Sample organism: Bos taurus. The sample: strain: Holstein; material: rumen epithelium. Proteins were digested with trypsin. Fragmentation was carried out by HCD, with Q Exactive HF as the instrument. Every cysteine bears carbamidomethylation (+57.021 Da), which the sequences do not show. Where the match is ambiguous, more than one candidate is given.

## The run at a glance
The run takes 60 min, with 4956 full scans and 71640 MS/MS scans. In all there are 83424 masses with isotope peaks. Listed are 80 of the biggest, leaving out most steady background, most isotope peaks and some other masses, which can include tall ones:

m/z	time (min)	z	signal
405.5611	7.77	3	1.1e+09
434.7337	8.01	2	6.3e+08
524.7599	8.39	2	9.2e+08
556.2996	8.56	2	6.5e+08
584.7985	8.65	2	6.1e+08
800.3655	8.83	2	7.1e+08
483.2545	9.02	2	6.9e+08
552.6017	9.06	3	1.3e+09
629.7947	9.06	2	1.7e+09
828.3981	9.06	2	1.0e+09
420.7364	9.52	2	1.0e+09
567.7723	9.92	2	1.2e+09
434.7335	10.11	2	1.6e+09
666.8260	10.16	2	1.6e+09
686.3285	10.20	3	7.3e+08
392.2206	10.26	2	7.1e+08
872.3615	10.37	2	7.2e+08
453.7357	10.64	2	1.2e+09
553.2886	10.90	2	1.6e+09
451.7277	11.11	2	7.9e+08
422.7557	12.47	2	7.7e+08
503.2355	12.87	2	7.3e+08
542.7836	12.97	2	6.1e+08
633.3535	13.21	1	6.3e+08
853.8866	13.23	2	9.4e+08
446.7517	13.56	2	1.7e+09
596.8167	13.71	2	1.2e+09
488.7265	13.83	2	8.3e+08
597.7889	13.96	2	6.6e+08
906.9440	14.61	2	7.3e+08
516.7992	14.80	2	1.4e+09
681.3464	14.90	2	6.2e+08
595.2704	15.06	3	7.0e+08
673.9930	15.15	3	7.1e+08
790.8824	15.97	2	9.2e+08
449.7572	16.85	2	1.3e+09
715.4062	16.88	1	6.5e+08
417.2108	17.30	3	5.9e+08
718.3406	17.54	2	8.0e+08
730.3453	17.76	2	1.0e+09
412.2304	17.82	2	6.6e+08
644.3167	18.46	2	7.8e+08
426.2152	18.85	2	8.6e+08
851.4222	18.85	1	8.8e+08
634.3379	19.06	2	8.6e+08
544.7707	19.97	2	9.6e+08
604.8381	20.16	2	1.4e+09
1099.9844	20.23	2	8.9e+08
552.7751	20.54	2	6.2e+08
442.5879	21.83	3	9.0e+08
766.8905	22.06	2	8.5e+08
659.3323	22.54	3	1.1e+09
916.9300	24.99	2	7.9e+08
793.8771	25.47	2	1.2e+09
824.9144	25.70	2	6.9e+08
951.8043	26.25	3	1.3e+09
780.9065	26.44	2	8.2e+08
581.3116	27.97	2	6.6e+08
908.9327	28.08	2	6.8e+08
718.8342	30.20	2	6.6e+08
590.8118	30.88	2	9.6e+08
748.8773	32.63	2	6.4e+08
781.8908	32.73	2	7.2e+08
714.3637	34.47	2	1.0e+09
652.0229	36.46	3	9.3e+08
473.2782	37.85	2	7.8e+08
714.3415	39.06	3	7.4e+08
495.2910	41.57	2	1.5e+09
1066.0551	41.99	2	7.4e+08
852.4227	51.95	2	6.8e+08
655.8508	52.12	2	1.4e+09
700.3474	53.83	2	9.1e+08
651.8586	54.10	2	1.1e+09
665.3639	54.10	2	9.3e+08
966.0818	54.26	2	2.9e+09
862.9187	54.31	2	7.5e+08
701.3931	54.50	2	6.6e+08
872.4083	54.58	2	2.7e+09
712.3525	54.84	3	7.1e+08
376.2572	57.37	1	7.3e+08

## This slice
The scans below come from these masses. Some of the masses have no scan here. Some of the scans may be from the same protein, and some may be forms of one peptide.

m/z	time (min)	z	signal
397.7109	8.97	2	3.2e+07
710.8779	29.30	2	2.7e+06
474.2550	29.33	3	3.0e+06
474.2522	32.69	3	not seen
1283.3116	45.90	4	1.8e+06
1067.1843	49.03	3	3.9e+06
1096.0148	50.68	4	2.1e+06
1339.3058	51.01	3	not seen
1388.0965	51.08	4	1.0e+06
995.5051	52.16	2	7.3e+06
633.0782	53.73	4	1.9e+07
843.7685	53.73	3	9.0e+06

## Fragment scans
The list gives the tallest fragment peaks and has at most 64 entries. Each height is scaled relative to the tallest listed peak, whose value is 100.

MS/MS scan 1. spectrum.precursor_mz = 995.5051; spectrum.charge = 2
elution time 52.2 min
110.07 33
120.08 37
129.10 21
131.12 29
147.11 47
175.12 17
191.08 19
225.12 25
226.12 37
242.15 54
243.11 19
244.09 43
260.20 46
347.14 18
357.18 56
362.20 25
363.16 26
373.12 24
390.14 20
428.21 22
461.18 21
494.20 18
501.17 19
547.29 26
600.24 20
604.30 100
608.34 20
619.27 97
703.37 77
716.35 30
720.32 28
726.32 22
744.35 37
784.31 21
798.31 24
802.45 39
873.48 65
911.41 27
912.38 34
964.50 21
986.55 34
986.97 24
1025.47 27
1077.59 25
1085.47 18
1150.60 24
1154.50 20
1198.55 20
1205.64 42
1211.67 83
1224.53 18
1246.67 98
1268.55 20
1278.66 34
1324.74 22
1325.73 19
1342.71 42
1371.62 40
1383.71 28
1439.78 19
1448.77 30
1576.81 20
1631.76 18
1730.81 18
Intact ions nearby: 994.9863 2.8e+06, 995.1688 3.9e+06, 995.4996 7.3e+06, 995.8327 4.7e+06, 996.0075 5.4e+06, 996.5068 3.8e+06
Peptide call: FSQMLHPIFEEASNVIK
Assignment confidence: fairly high
Close rivals: none in contention
Assignments:
110.07 33 [Imm-H]
120.08 37 [Imm-F]
129.10 21 [y1-H2O]
131.12 29 [unknown]
147.11 47 [y1]
175.12 17 [unknown]
191.08 19 [unknown]
225.12 25 [unknown]
226.12 37 [unknown]
242.15 54 [unknown]
243.11 19 [unknown]
244.09 43 [unknown]
260.20 46 [y2]
347.14 18 [unknown]
357.18 56 [unknown]
362.20 25 [unknown]
363.16 26 [b3]
373.12 24 [unknown]
390.14 20 [unknown]
428.21 22 [unknown]
461.18 21 [unknown]
494.20 18 [b4]
501.17 19 [unknown]
547.29 26 [unknown]
600.24 20 [unknown]
604.30 100 [unknown]
608.34 20 [unknown]
619.27 97 [unknown]
703.37 77 [unknown]
716.35 30 [a6]
720.32 28 [unknown]
726.32 22 [unknown]
744.35 37 [b6]
784.31 21 [unknown]
798.31 24 [unknown]
802.45 39 [unknown]
873.48 65 [unknown]
911.41 27 [unknown]
912.38 34 [unknown]
964.50 21 [unknown]
986.55 34 [unknown]
986.97 24 [unknown]
1025.47 27 [unknown]
1077.59 25 [unknown]
1085.47 18 [unknown]
1150.60 24 [unknown]
1154.50 20 [unknown]
1198.55 20 [unknown]
1205.64 42 [unknown]
1211.67 83 [unknown]
1224.53 18 [unknown]
1246.67 98 [y11]
1268.55 20 [unknown]
1278.66 34 [unknown]
1324.74 22 [unknown]
1325.73 19 [unknown]
1342.71 42 [unknown]
1371.62 40 [unknown]
1383.71 28 [y12]
1439.78 19 [unknown]
1448.77 30 [unknown]
1576.81 20 [unknown]
1631.76 18 [b14]
1730.81 18 [b15]

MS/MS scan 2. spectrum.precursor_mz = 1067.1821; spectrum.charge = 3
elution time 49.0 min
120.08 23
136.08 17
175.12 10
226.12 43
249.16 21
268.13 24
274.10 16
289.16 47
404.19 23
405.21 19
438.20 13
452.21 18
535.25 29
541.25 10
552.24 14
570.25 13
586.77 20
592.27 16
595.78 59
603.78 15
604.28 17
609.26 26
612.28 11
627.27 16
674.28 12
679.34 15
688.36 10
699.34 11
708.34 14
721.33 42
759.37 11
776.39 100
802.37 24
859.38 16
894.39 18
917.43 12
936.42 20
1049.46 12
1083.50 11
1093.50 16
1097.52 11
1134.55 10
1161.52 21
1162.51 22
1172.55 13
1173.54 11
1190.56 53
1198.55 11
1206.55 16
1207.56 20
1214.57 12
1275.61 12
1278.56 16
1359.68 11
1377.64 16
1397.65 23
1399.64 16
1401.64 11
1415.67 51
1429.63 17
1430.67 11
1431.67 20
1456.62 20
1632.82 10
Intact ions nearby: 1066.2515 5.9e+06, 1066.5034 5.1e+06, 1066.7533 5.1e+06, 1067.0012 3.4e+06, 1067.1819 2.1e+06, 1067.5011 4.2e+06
Peptide call: YIQVVYLHNNNISAIGSNDFCPPGYNTK via the M+1 peak
Assignment confidence: low
Close rivals: YIQVVYLHNNN(+0.98)ISAIGSNDFCPPGYNTK (very low); YIQVVYLHN(+0.98)NNISAIGSNDFCPPGYNTK (very low); YIQVVYLHNN(+0.98)NISAIGSNDFCPPGYNTK (very low)
Assignments under the best match:
120.08 23 [Imm-F]
136.08 17 [Imm-Y]
175.12 10 [unknown]
226.12 43 [unknown]
249.16 21 [a2]
268.13 24 [unknown]
274.10 16 [unknown]
289.16 47 [unknown]
404.19 23 [unknown]
405.21 19 [b3]
438.20 13 [unknown]
452.21 18 [unknown]
535.25 29 [unknown]
541.25 10 [unknown]
552.24 14 [unknown]
570.25 13 [unknown]
586.77 20 [unknown]
592.27 16 [unknown]
595.78 59 [unknown]
603.78 15 [unknown]
604.28 17 [unknown]
609.26 26 [unknown]
612.28 11 [unknown]
627.27 16 [unknown]
674.28 12 [unknown]
679.34 15 [y6]
688.36 10 [unknown]
699.34 11 [unknown]
708.34 14 [unknown]
721.33 42 [unknown]
759.37 11 [y7-NH3]
776.39 100 [y7]
802.37 24 [unknown]
859.38 16 [unknown]
894.39 18 [unknown]
917.43 12 [unknown]
936.42 20 [y8]
1049.46 12 [unknown]
1083.50 11 [y9]
1093.50 16 [unknown]
1097.52 11 [unknown]
1134.55 10 [unknown]
1161.52 21 [unknown]
1162.51 22 [unknown]
1172.55 13 [unknown]
1173.54 11 [unknown]
1190.56 53 [unknown]
1198.55 11 [unknown]
1206.55 16 [unknown]
1207.56 20 [unknown]
1214.57 12 [unknown]
1275.61 12 [unknown]
1278.56 16 [unknown]
1359.68 11 [unknown]
1377.64 16 [unknown]
1397.65 23 [y25(2+)]
1399.64 16 [unknown]
1401.64 11 [unknown]
1415.67 51 [unknown]
1429.63 17 [unknown]
1430.67 11 [unknown]
1431.67 20 [unknown]
1456.62 20 [y13]
1632.82 10 [unknown]

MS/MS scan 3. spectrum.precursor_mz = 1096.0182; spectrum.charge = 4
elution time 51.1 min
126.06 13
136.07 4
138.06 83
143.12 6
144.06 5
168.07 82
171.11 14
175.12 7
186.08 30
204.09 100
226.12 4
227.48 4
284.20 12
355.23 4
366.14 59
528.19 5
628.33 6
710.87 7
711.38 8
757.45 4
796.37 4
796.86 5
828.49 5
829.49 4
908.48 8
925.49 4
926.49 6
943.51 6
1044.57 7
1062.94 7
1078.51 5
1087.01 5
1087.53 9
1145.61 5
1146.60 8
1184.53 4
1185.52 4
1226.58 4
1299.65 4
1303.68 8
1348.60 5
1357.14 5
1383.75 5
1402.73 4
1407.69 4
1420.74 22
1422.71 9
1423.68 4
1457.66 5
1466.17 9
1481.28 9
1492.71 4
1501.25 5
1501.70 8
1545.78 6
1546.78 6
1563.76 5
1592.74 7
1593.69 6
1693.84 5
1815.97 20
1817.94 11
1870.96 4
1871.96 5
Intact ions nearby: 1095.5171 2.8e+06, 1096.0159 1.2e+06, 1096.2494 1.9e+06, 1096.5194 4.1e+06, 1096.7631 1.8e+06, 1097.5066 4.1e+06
Peptide call: none found

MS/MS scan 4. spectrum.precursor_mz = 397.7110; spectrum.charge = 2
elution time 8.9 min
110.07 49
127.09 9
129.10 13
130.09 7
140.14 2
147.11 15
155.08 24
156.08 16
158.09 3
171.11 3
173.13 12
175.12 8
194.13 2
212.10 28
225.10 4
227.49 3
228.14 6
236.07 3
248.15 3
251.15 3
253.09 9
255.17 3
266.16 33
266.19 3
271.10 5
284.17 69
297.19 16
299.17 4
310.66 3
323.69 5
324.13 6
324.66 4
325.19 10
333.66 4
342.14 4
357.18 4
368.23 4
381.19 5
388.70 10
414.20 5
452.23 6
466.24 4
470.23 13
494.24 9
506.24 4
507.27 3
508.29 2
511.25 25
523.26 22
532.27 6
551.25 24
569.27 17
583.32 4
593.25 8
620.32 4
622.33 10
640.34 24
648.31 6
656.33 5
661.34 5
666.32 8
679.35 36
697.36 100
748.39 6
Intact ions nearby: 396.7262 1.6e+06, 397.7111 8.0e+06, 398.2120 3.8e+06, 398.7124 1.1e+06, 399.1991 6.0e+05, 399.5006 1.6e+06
Peptide call: PGGLADHK
Assignment confidence: high
Close rivals: none in contention
Assignments:
110.07 49 [Imm-H]
127.09 9 [a2]
129.10 13 [y1-H2O]
130.09 7 [y1-NH3]
140.14 2 [unknown]
147.11 15 [y1]
155.08 24 [b2]
156.08 16 [unknown]
158.09 3 [unknown]
171.11 3 [int GL]
173.13 12 [unknown]
175.12 8 [unknown]
194.13 2 [unknown]
212.10 28 [b3]
225.10 4 [int DH-CO]
227.49 3 [unknown]
228.14 6 [unknown]
236.07 3 [unknown]
248.15 3 [unknown]
251.15 3 [unknown]
253.09 9 [int DH]
255.17 3 [unknown]
266.16 33 [y2-H2O]
266.19 3 [unknown]
271.10 5 [unknown]
284.17 69 [y2]
297.19 16 [a4]
299.17 4 [int GGLA]
310.66 3 [unknown]
323.69 5 [unknown]
324.13 6 [int ADH]
324.66 4 [b7(2+)]
325.19 10 [b4]
333.66 4 [unknown]
342.14 4 [unknown]
357.18 4 [int GLAD]
368.23 4 [unknown]
381.19 5 [y3-H2O]
388.70 10 [parent-H2O(2+)]
414.20 5 [unknown]
452.23 6 [y4-H2O]
466.24 4 [unknown]
470.23 13 [y4]
494.24 9 [unknown]
506.24 4 [unknown]
507.27 3 [unknown]
508.29 2 [unknown]
511.25 25 [b6]
523.26 22 [unknown]
532.27 6 [unknown]
551.25 24 [unknown]
569.27 17 [unknown]
583.32 4 [y5]
593.25 8 [unknown]
620.32 4 [a7]
622.33 10 [y6-H2O]
640.34 24 [y6]
648.31 6 [b7]
656.33 5 [unknown]
661.34 5 [unknown]
666.32 8 [unknown]
679.35 36 [y7-H2O]
697.36 100 [y7]
748.39 6 [unknown]

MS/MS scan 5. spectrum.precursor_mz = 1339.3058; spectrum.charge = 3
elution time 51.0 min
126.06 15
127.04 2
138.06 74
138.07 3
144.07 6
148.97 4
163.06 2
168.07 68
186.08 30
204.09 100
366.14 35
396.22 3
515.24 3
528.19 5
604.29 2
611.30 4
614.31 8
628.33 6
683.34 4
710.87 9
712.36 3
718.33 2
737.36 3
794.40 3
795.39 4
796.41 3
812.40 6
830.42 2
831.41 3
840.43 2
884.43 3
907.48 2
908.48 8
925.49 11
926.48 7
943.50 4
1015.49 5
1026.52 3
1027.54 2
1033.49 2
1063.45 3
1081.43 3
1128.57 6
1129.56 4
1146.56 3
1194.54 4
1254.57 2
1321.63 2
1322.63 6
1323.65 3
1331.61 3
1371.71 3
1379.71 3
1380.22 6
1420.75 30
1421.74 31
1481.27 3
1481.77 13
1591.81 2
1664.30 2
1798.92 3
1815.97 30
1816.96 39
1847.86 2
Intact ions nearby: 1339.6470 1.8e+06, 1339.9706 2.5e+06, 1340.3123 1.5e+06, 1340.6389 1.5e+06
Peptide call: IADTN(+1257.45)ITTIPQGLPPSLTELHLDGNK
Assignment confidence: fairly high
Close rivals: none in contention
Assignments:
126.06 15 [unknown]
127.04 2 [unknown]
138.06 74 [oxonium HexNAc fragment]
138.07 3 [unknown]
144.07 6 [oxonium HexNAc fragment]
148.97 4 [unknown]
163.06 2 [unknown]
168.07 68 [oxonium HexNAc-2H2O]
186.08 30 [oxonium HexNAc-H2O]
204.09 100 [oxonium HexNAc]
366.14 35 [oxonium HexHexNAc]
396.22 3 [int IPQG]
515.24 3 [b5]
528.19 5 [oxonium Hex2HexNAc]
604.29 2 [unknown]
611.30 4 [b6-NH3]
614.31 8 [unknown]
628.33 6 [b6]
683.34 4 [y6]
710.87 9 [y13(2+)]
712.36 3 [b7-NH3]
718.33 2 [unknown]
737.36 3 [unknown]
794.40 3 [unknown]
795.39 4 [unknown]
796.41 3 [unknown]
812.40 6 [b8-H2O]
830.42 2 [b8]
831.41 3 [unknown]
840.43 2 [unknown]
884.43 3 [unknown]
907.48 2 [y8-H2O]
908.48 8 [y17(2+)]
925.49 11 [b9-H2O]
926.48 7 [b9-NH3]
943.50 4 [b9]
1015.49 5 [unknown]
1026.52 3 [y9]
1027.54 2 [unknown]
1033.49 2 [unknown]
1063.45 3 [unknown]
1081.43 3 [unknown]
1128.57 6 [unknown]
1129.56 4 [unknown]
1146.56 3 [unknown]
1194.54 4 [unknown]
1254.57 2 [unknown]
1321.63 2 [unknown]
1322.63 6 [unknown]
1323.65 3 [unknown]
1331.61 3 [unknown]
1371.71 3 [unknown]
1379.71 3 [Y0(2+)]
1380.22 6 [Y0(2+) M+1]
1420.75 30 [y13]
1421.74 31 [y13 M+1]
1481.27 3 [Y1(2+)]
1481.77 13 [unknown]
1591.81 2 [unknown]
1664.30 2 [unknown]
1798.92 3 [y17-NH3]
1815.97 30 [y17]
1816.96 39 [b18-NH3]
1847.86 2 [unknown]

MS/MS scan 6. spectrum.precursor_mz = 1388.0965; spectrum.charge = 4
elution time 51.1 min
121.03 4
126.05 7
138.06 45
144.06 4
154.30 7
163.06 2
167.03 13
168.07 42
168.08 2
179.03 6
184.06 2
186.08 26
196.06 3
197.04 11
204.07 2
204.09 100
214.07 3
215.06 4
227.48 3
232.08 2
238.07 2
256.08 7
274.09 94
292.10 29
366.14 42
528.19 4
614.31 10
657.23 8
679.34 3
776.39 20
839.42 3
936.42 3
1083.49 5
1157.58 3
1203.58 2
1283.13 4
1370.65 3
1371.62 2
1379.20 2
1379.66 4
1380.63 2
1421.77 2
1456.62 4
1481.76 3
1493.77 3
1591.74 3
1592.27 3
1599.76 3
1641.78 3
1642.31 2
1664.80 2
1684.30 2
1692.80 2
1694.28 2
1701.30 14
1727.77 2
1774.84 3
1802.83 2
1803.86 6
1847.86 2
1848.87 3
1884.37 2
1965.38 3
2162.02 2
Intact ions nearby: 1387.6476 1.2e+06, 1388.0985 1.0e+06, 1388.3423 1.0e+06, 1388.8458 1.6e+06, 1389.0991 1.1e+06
Peptide call: YIQVVYLHNNNISAIGSNDFCPPGYNTK plus an N-glycan near 2351 Da; its composition is open
Assignment confidence: fairly high
Close rivals: none in contention
Assignments:
121.03 4 [unknown]
126.05 7 [unknown]
138.06 45 [oxonium HexNAc fragment]
144.06 4 [oxonium HexNAc fragment]
154.30 7 [unknown]
163.06 2 [unknown]
167.03 13 [unknown]
168.07 42 [oxonium HexNAc-2H2O]
168.08 2 [unknown]
179.03 6 [unknown]
184.06 2 [unknown]
186.08 26 [oxonium HexNAc-H2O]
196.06 3 [unknown]
197.04 11 [unknown]
204.07 2 [unknown]
204.09 100 [oxonium HexNAc]
214.07 3 [unknown]
215.06 4 [unknown]
227.48 3 [unknown]
232.08 2 [unknown]
238.07 2 [unknown]
256.08 7 [unknown]
274.09 94 [unknown]
292.10 29 [unknown]
366.14 42 [oxonium HexHexNAc]
528.19 4 [oxonium Hex2HexNAc]
614.31 10 [b10-NH3(2+)]
657.23 8 [unknown]
679.34 3 [y6]
776.39 20 [y7]
839.42 3 [unknown]
936.42 3 [y8]
1083.49 5 [y9]
1157.58 3 [unknown]
1203.58 2 [unknown]
1283.13 4 [unknown]
1370.65 3 [unknown]
1371.62 2 [unknown]
1379.20 2 [unknown]
1379.66 4 [unknown]
1380.63 2 [unknown]
1421.77 2 [unknown]
1456.62 4 [y13]
1481.76 3 [unknown]
1493.77 3 [unknown]
1591.74 3 [unknown]
1592.27 3 [unknown]
1599.76 3 [Y0(2+)]
1641.78 3 [unknown]
1642.31 2 [unknown]
1664.80 2 [unknown]
1684.30 2 [unknown]
1692.80 2 [unknown]
1694.28 2 [unknown]
1701.30 14 [Y1(2+)]
1727.77 2 [y16]
1774.84 3 [unknown]
1802.83 2 [Y2(2+)]
1803.86 6 [unknown]
1847.86 2 [unknown]
1848.87 3 [unknown]
1884.37 2 [unknown]
1965.38 3 [unknown]
2162.02 2 [unknown]

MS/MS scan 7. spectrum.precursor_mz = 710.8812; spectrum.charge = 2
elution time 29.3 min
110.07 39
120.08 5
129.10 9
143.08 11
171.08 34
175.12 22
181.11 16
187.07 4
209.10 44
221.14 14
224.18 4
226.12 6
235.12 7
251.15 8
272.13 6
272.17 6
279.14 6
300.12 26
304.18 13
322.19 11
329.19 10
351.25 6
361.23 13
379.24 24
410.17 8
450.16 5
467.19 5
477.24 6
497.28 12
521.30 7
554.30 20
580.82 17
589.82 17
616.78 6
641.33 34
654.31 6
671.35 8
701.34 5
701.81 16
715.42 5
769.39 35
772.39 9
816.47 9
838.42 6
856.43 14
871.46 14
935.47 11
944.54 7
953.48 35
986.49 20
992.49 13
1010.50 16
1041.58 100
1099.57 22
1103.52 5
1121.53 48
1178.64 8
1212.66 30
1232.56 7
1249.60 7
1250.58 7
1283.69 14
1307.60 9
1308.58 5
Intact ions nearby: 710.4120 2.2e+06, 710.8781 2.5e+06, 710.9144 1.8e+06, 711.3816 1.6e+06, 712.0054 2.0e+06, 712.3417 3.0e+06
Peptide call: HALLDVTPNAVDR
Assignment confidence: high
Close rivals: none in contention
Assignments:
110.07 39 [Imm-H]
120.08 5 [unknown]
129.10 9 [unknown]
143.08 11 [unknown]
171.08 34 [unknown]
175.12 22 [y1]
181.11 16 [a2]
187.07 4 [unknown]
209.10 44 [b2]
221.14 14 [unknown]
224.18 4 [unknown]
226.12 6 [unknown]
235.12 7 [unknown]
251.15 8 [unknown]
272.13 6 [unknown]
272.17 6 [unknown]
279.14 6 [unknown]
300.12 26 [unknown]
304.18 13 [b3-H2O]
322.19 11 [b3]
329.19 10 [unknown]
351.25 6 [unknown]
361.23 13 [unknown]
379.24 24 [unknown]
410.17 8 [unknown]
450.16 5 [unknown]
467.19 5 [unknown]
477.24 6 [unknown]
497.28 12 [unknown]
521.30 7 [unknown]
554.30 20 [unknown]
580.82 17 [unknown]
589.82 17 [unknown]
616.78 6 [unknown]
641.33 34 [unknown]
654.31 6 [unknown]
671.35 8 [y6]
701.34 5 [unknown]
701.81 16 [unknown]
715.42 5 [unknown]
769.39 35 [unknown]
772.39 9 [y7]
816.47 9 [unknown]
838.42 6 [unknown]
856.43 14 [unknown]
871.46 14 [y8]
935.47 11 [unknown]
944.54 7 [unknown]
953.48 35 [unknown]
986.49 20 [y9]
992.49 13 [unknown]
1010.50 16 [unknown]
1041.58 100 [unknown]
1099.57 22 [y10]
1103.52 5 [unknown]
1121.53 48 [unknown]
1178.64 8 [unknown]
1212.66 30 [y11]
1232.56 7 [unknown]
1249.60 7 [unknown]
1250.58 7 [unknown]
1283.69 14 [y12]
1307.60 9 [unknown]
1308.58 5 [unknown]
Probably mixed in: KIHPQTIIAGWR, charge 2, m/z 710.41; its peaks: 379.24 (b3), 715.42 (y6), 816.47 (y7), 1041.58 (y9), 1178.64 (y10)

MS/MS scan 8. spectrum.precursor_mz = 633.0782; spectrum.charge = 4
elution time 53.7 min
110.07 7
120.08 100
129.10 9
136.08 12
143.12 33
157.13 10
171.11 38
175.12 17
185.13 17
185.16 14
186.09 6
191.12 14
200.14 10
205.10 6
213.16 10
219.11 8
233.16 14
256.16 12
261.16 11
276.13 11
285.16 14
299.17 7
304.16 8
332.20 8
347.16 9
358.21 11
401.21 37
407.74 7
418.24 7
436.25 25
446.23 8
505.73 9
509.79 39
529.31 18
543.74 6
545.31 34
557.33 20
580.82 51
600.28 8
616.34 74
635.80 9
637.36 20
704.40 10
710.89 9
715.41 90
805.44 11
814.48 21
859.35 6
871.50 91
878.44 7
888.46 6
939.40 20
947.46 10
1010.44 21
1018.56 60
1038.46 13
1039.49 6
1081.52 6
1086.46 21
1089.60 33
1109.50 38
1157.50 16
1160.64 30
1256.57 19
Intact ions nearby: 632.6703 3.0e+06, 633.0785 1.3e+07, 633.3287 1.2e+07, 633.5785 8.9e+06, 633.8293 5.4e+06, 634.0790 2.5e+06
Peptide call: VANILHDDCAFLAAFGVVSKPER
Assignment confidence: high
Close rivals: none in contention
Assignments:
110.07 7 [Imm-H]
120.08 100 [Imm-F]
129.10 9 [unknown]
136.08 12 [unknown]
143.12 33 [a2]
157.13 10 [int LA-CO]
171.11 38 [b2]
175.12 17 [y1]
185.13 17 [int LA]
185.16 14 [unknown]
186.09 6 [int AN]
191.12 14 [int AF-CO]
200.14 10 [unknown]
205.10 6 [int FG]
213.16 10 [unknown]
219.11 8 [int AF]
233.16 14 [int FL-CO]
256.16 12 [int LAA]
261.16 11 [int FL]
276.13 11 [int AFG]
285.16 14 [b3]
299.17 7 [int ANI]
304.16 8 [y2]
332.20 8 [int AFL]
347.16 9 [unknown]
358.21 11 [y6(2+)]
401.21 37 [y3]
407.74 7 [y7(2+)]
418.24 7 [unknown]
436.25 25 [y8(2+)]
446.23 8 [unknown]
505.73 9 [unknown]
509.79 39 [y9(2+)]
529.31 18 [y4]
543.74 6 [unknown]
545.31 34 [y10(2+)]
557.33 20 [unknown]
580.82 51 [y11(2+)]
600.28 8 [unknown]
616.34 74 [y5]
635.80 9 [unknown]
637.36 20 [y12(2+)]
704.40 10 [unknown]
710.89 9 [y13(2+)]
715.41 90 [y6]
805.44 11 [unknown]
814.48 21 [y7]
859.35 6 [unknown]
871.50 91 [y8]
878.44 7 [b8]
888.46 6 [unknown]
939.40 20 [unknown]
947.46 10 [unknown]
1010.44 21 [unknown]
1018.56 60 [y9]
1038.46 13 [b9]
1039.49 6 [unknown]
1081.52 6 [unknown]
1086.46 21 [unknown]
1089.60 33 [y10]
1109.50 38 [b10]
1157.50 16 [unknown]
1160.64 30 [y11]
1256.57 19 [b11]

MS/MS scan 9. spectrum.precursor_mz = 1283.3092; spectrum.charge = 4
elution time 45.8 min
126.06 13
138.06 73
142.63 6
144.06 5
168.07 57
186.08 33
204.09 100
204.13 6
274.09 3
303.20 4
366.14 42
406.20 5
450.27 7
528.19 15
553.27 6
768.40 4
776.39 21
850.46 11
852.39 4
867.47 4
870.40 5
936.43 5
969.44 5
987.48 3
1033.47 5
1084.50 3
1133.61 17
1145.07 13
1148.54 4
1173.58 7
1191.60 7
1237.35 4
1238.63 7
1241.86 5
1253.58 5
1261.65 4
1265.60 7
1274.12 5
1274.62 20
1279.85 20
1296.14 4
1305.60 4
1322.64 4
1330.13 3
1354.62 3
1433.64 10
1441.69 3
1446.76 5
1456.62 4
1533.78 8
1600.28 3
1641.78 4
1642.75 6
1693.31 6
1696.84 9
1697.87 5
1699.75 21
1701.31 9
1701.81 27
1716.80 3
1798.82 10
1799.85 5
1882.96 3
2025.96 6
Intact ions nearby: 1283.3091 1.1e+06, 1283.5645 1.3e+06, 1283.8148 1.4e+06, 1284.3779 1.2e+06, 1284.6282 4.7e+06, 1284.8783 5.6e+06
Peptide call: none found

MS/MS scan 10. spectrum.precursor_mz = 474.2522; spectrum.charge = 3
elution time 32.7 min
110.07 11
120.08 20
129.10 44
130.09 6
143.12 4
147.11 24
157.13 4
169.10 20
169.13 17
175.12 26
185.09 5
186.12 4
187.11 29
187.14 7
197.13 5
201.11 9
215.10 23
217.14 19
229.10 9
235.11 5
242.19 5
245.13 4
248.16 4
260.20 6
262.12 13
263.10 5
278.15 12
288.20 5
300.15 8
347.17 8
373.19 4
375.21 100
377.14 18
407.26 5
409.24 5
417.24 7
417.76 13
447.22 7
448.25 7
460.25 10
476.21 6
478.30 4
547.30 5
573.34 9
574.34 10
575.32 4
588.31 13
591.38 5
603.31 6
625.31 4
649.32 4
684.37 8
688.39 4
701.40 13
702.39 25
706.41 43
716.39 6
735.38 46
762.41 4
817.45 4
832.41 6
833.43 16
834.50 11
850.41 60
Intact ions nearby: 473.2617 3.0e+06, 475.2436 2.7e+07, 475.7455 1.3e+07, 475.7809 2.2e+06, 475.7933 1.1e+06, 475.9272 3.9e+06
Peptide call: PPSLTELHLDGNK
Assignment confidence: very low
Close rivals: SMSLGDLKGLNGTK (very low)
Assignments under the best match:
110.07 11 [Imm-H]
120.08 20 [unknown]
129.10 44 [y1-H2O]
130.09 6 [y1-NH3]
143.12 4 [unknown]
147.11 24 [y1]
157.13 4 [unknown]
169.10 20 [unknown]
169.13 17 [unknown]
175.12 26 [unknown]
185.09 5 [unknown]
186.12 4 [unknown]
187.11 29 [unknown]
187.14 7 [unknown]
197.13 5 [unknown]
201.11 9 [unknown]
215.10 23 [unknown]
217.14 19 [unknown]
229.10 9 [unknown]
235.11 5 [unknown]
242.19 5 [unknown]
245.13 4 [unknown]
248.16 4 [unknown]
260.20 6 [unknown]
262.12 13 [unknown]
263.10 5 [unknown]
278.15 12 [unknown]
288.20 5 [unknown]
300.15 8 [unknown]
347.17 8 [unknown]
373.19 4 [unknown]
375.21 100 [unknown]
377.14 18 [unknown]
407.26 5 [unknown]
409.24 5 [unknown]
417.24 7 [unknown]
417.76 13 [unknown]
447.22 7 [unknown]
448.25 7 [unknown]
460.25 10 [unknown]
476.21 6 [unknown]
478.30 4 [unknown]
547.30 5 [unknown]
573.34 9 [unknown]
574.34 10 [unknown]
575.32 4 [unknown]
588.31 13 [unknown]
591.38 5 [unknown]
603.31 6 [unknown]
625.31 4 [b6]
649.32 4 [unknown]
684.37 8 [unknown]
688.39 4 [unknown]
701.40 13 [unknown]
702.39 25 [unknown]
706.41 43 [unknown]
716.39 6 [unknown]
735.38 46 [unknown]
762.41 4 [unknown]
817.45 4 [unknown]
832.41 6 [unknown]
833.43 16 [unknown]
834.50 11 [unknown]
850.41 60 [unknown]

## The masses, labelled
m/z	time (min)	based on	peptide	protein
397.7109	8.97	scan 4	PGGLADHK	DCN
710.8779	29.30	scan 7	HALLDVTPNAVDR	TJP1
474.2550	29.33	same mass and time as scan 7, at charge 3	HALLDVTPNAVDR	TJP1
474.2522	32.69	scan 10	PPSLTELHLDGNK (only a guess)	DCN, if the peptide is right
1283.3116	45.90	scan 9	unknown	-
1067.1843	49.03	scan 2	YIQVVYLHNNNISAIGSNDFCPPGYNTK via the M+1 peak (only a guess)	DCN, if the peptide is right
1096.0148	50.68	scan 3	unknown	-
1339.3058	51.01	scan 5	IADTN(+1257.45)ITTIPQGLPPSLTELHLDGNK	DCN
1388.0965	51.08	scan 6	YIQVVYLHNNNISAIGSNDFCPPGYNTK, glycosylated (about 2351 Da of glycan, composition uncertain)	DCN
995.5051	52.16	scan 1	FSQMLHPIFEEASNVIK	ERP44
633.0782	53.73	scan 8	VANILHDDCAFLAAFGVVSKPER	ERP44
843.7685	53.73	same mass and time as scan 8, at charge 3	VANILHDDCAFLAAFGVVSKPER	ERP44

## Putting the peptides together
- Scans 1 and 8: 2 peptides of Endoplasmic reticulum resident protein 44 (ERP44, Q3T0L2). These scans cover residues 60-76 and 181-203 of its 406 residues.
- Scans 4, 5 and 6: 3 peptides of Decorin (DCN, P21793). These scans cover residues 208-233 and 286-321 of its 360 residues. Scans 2 and 10 may belong here too.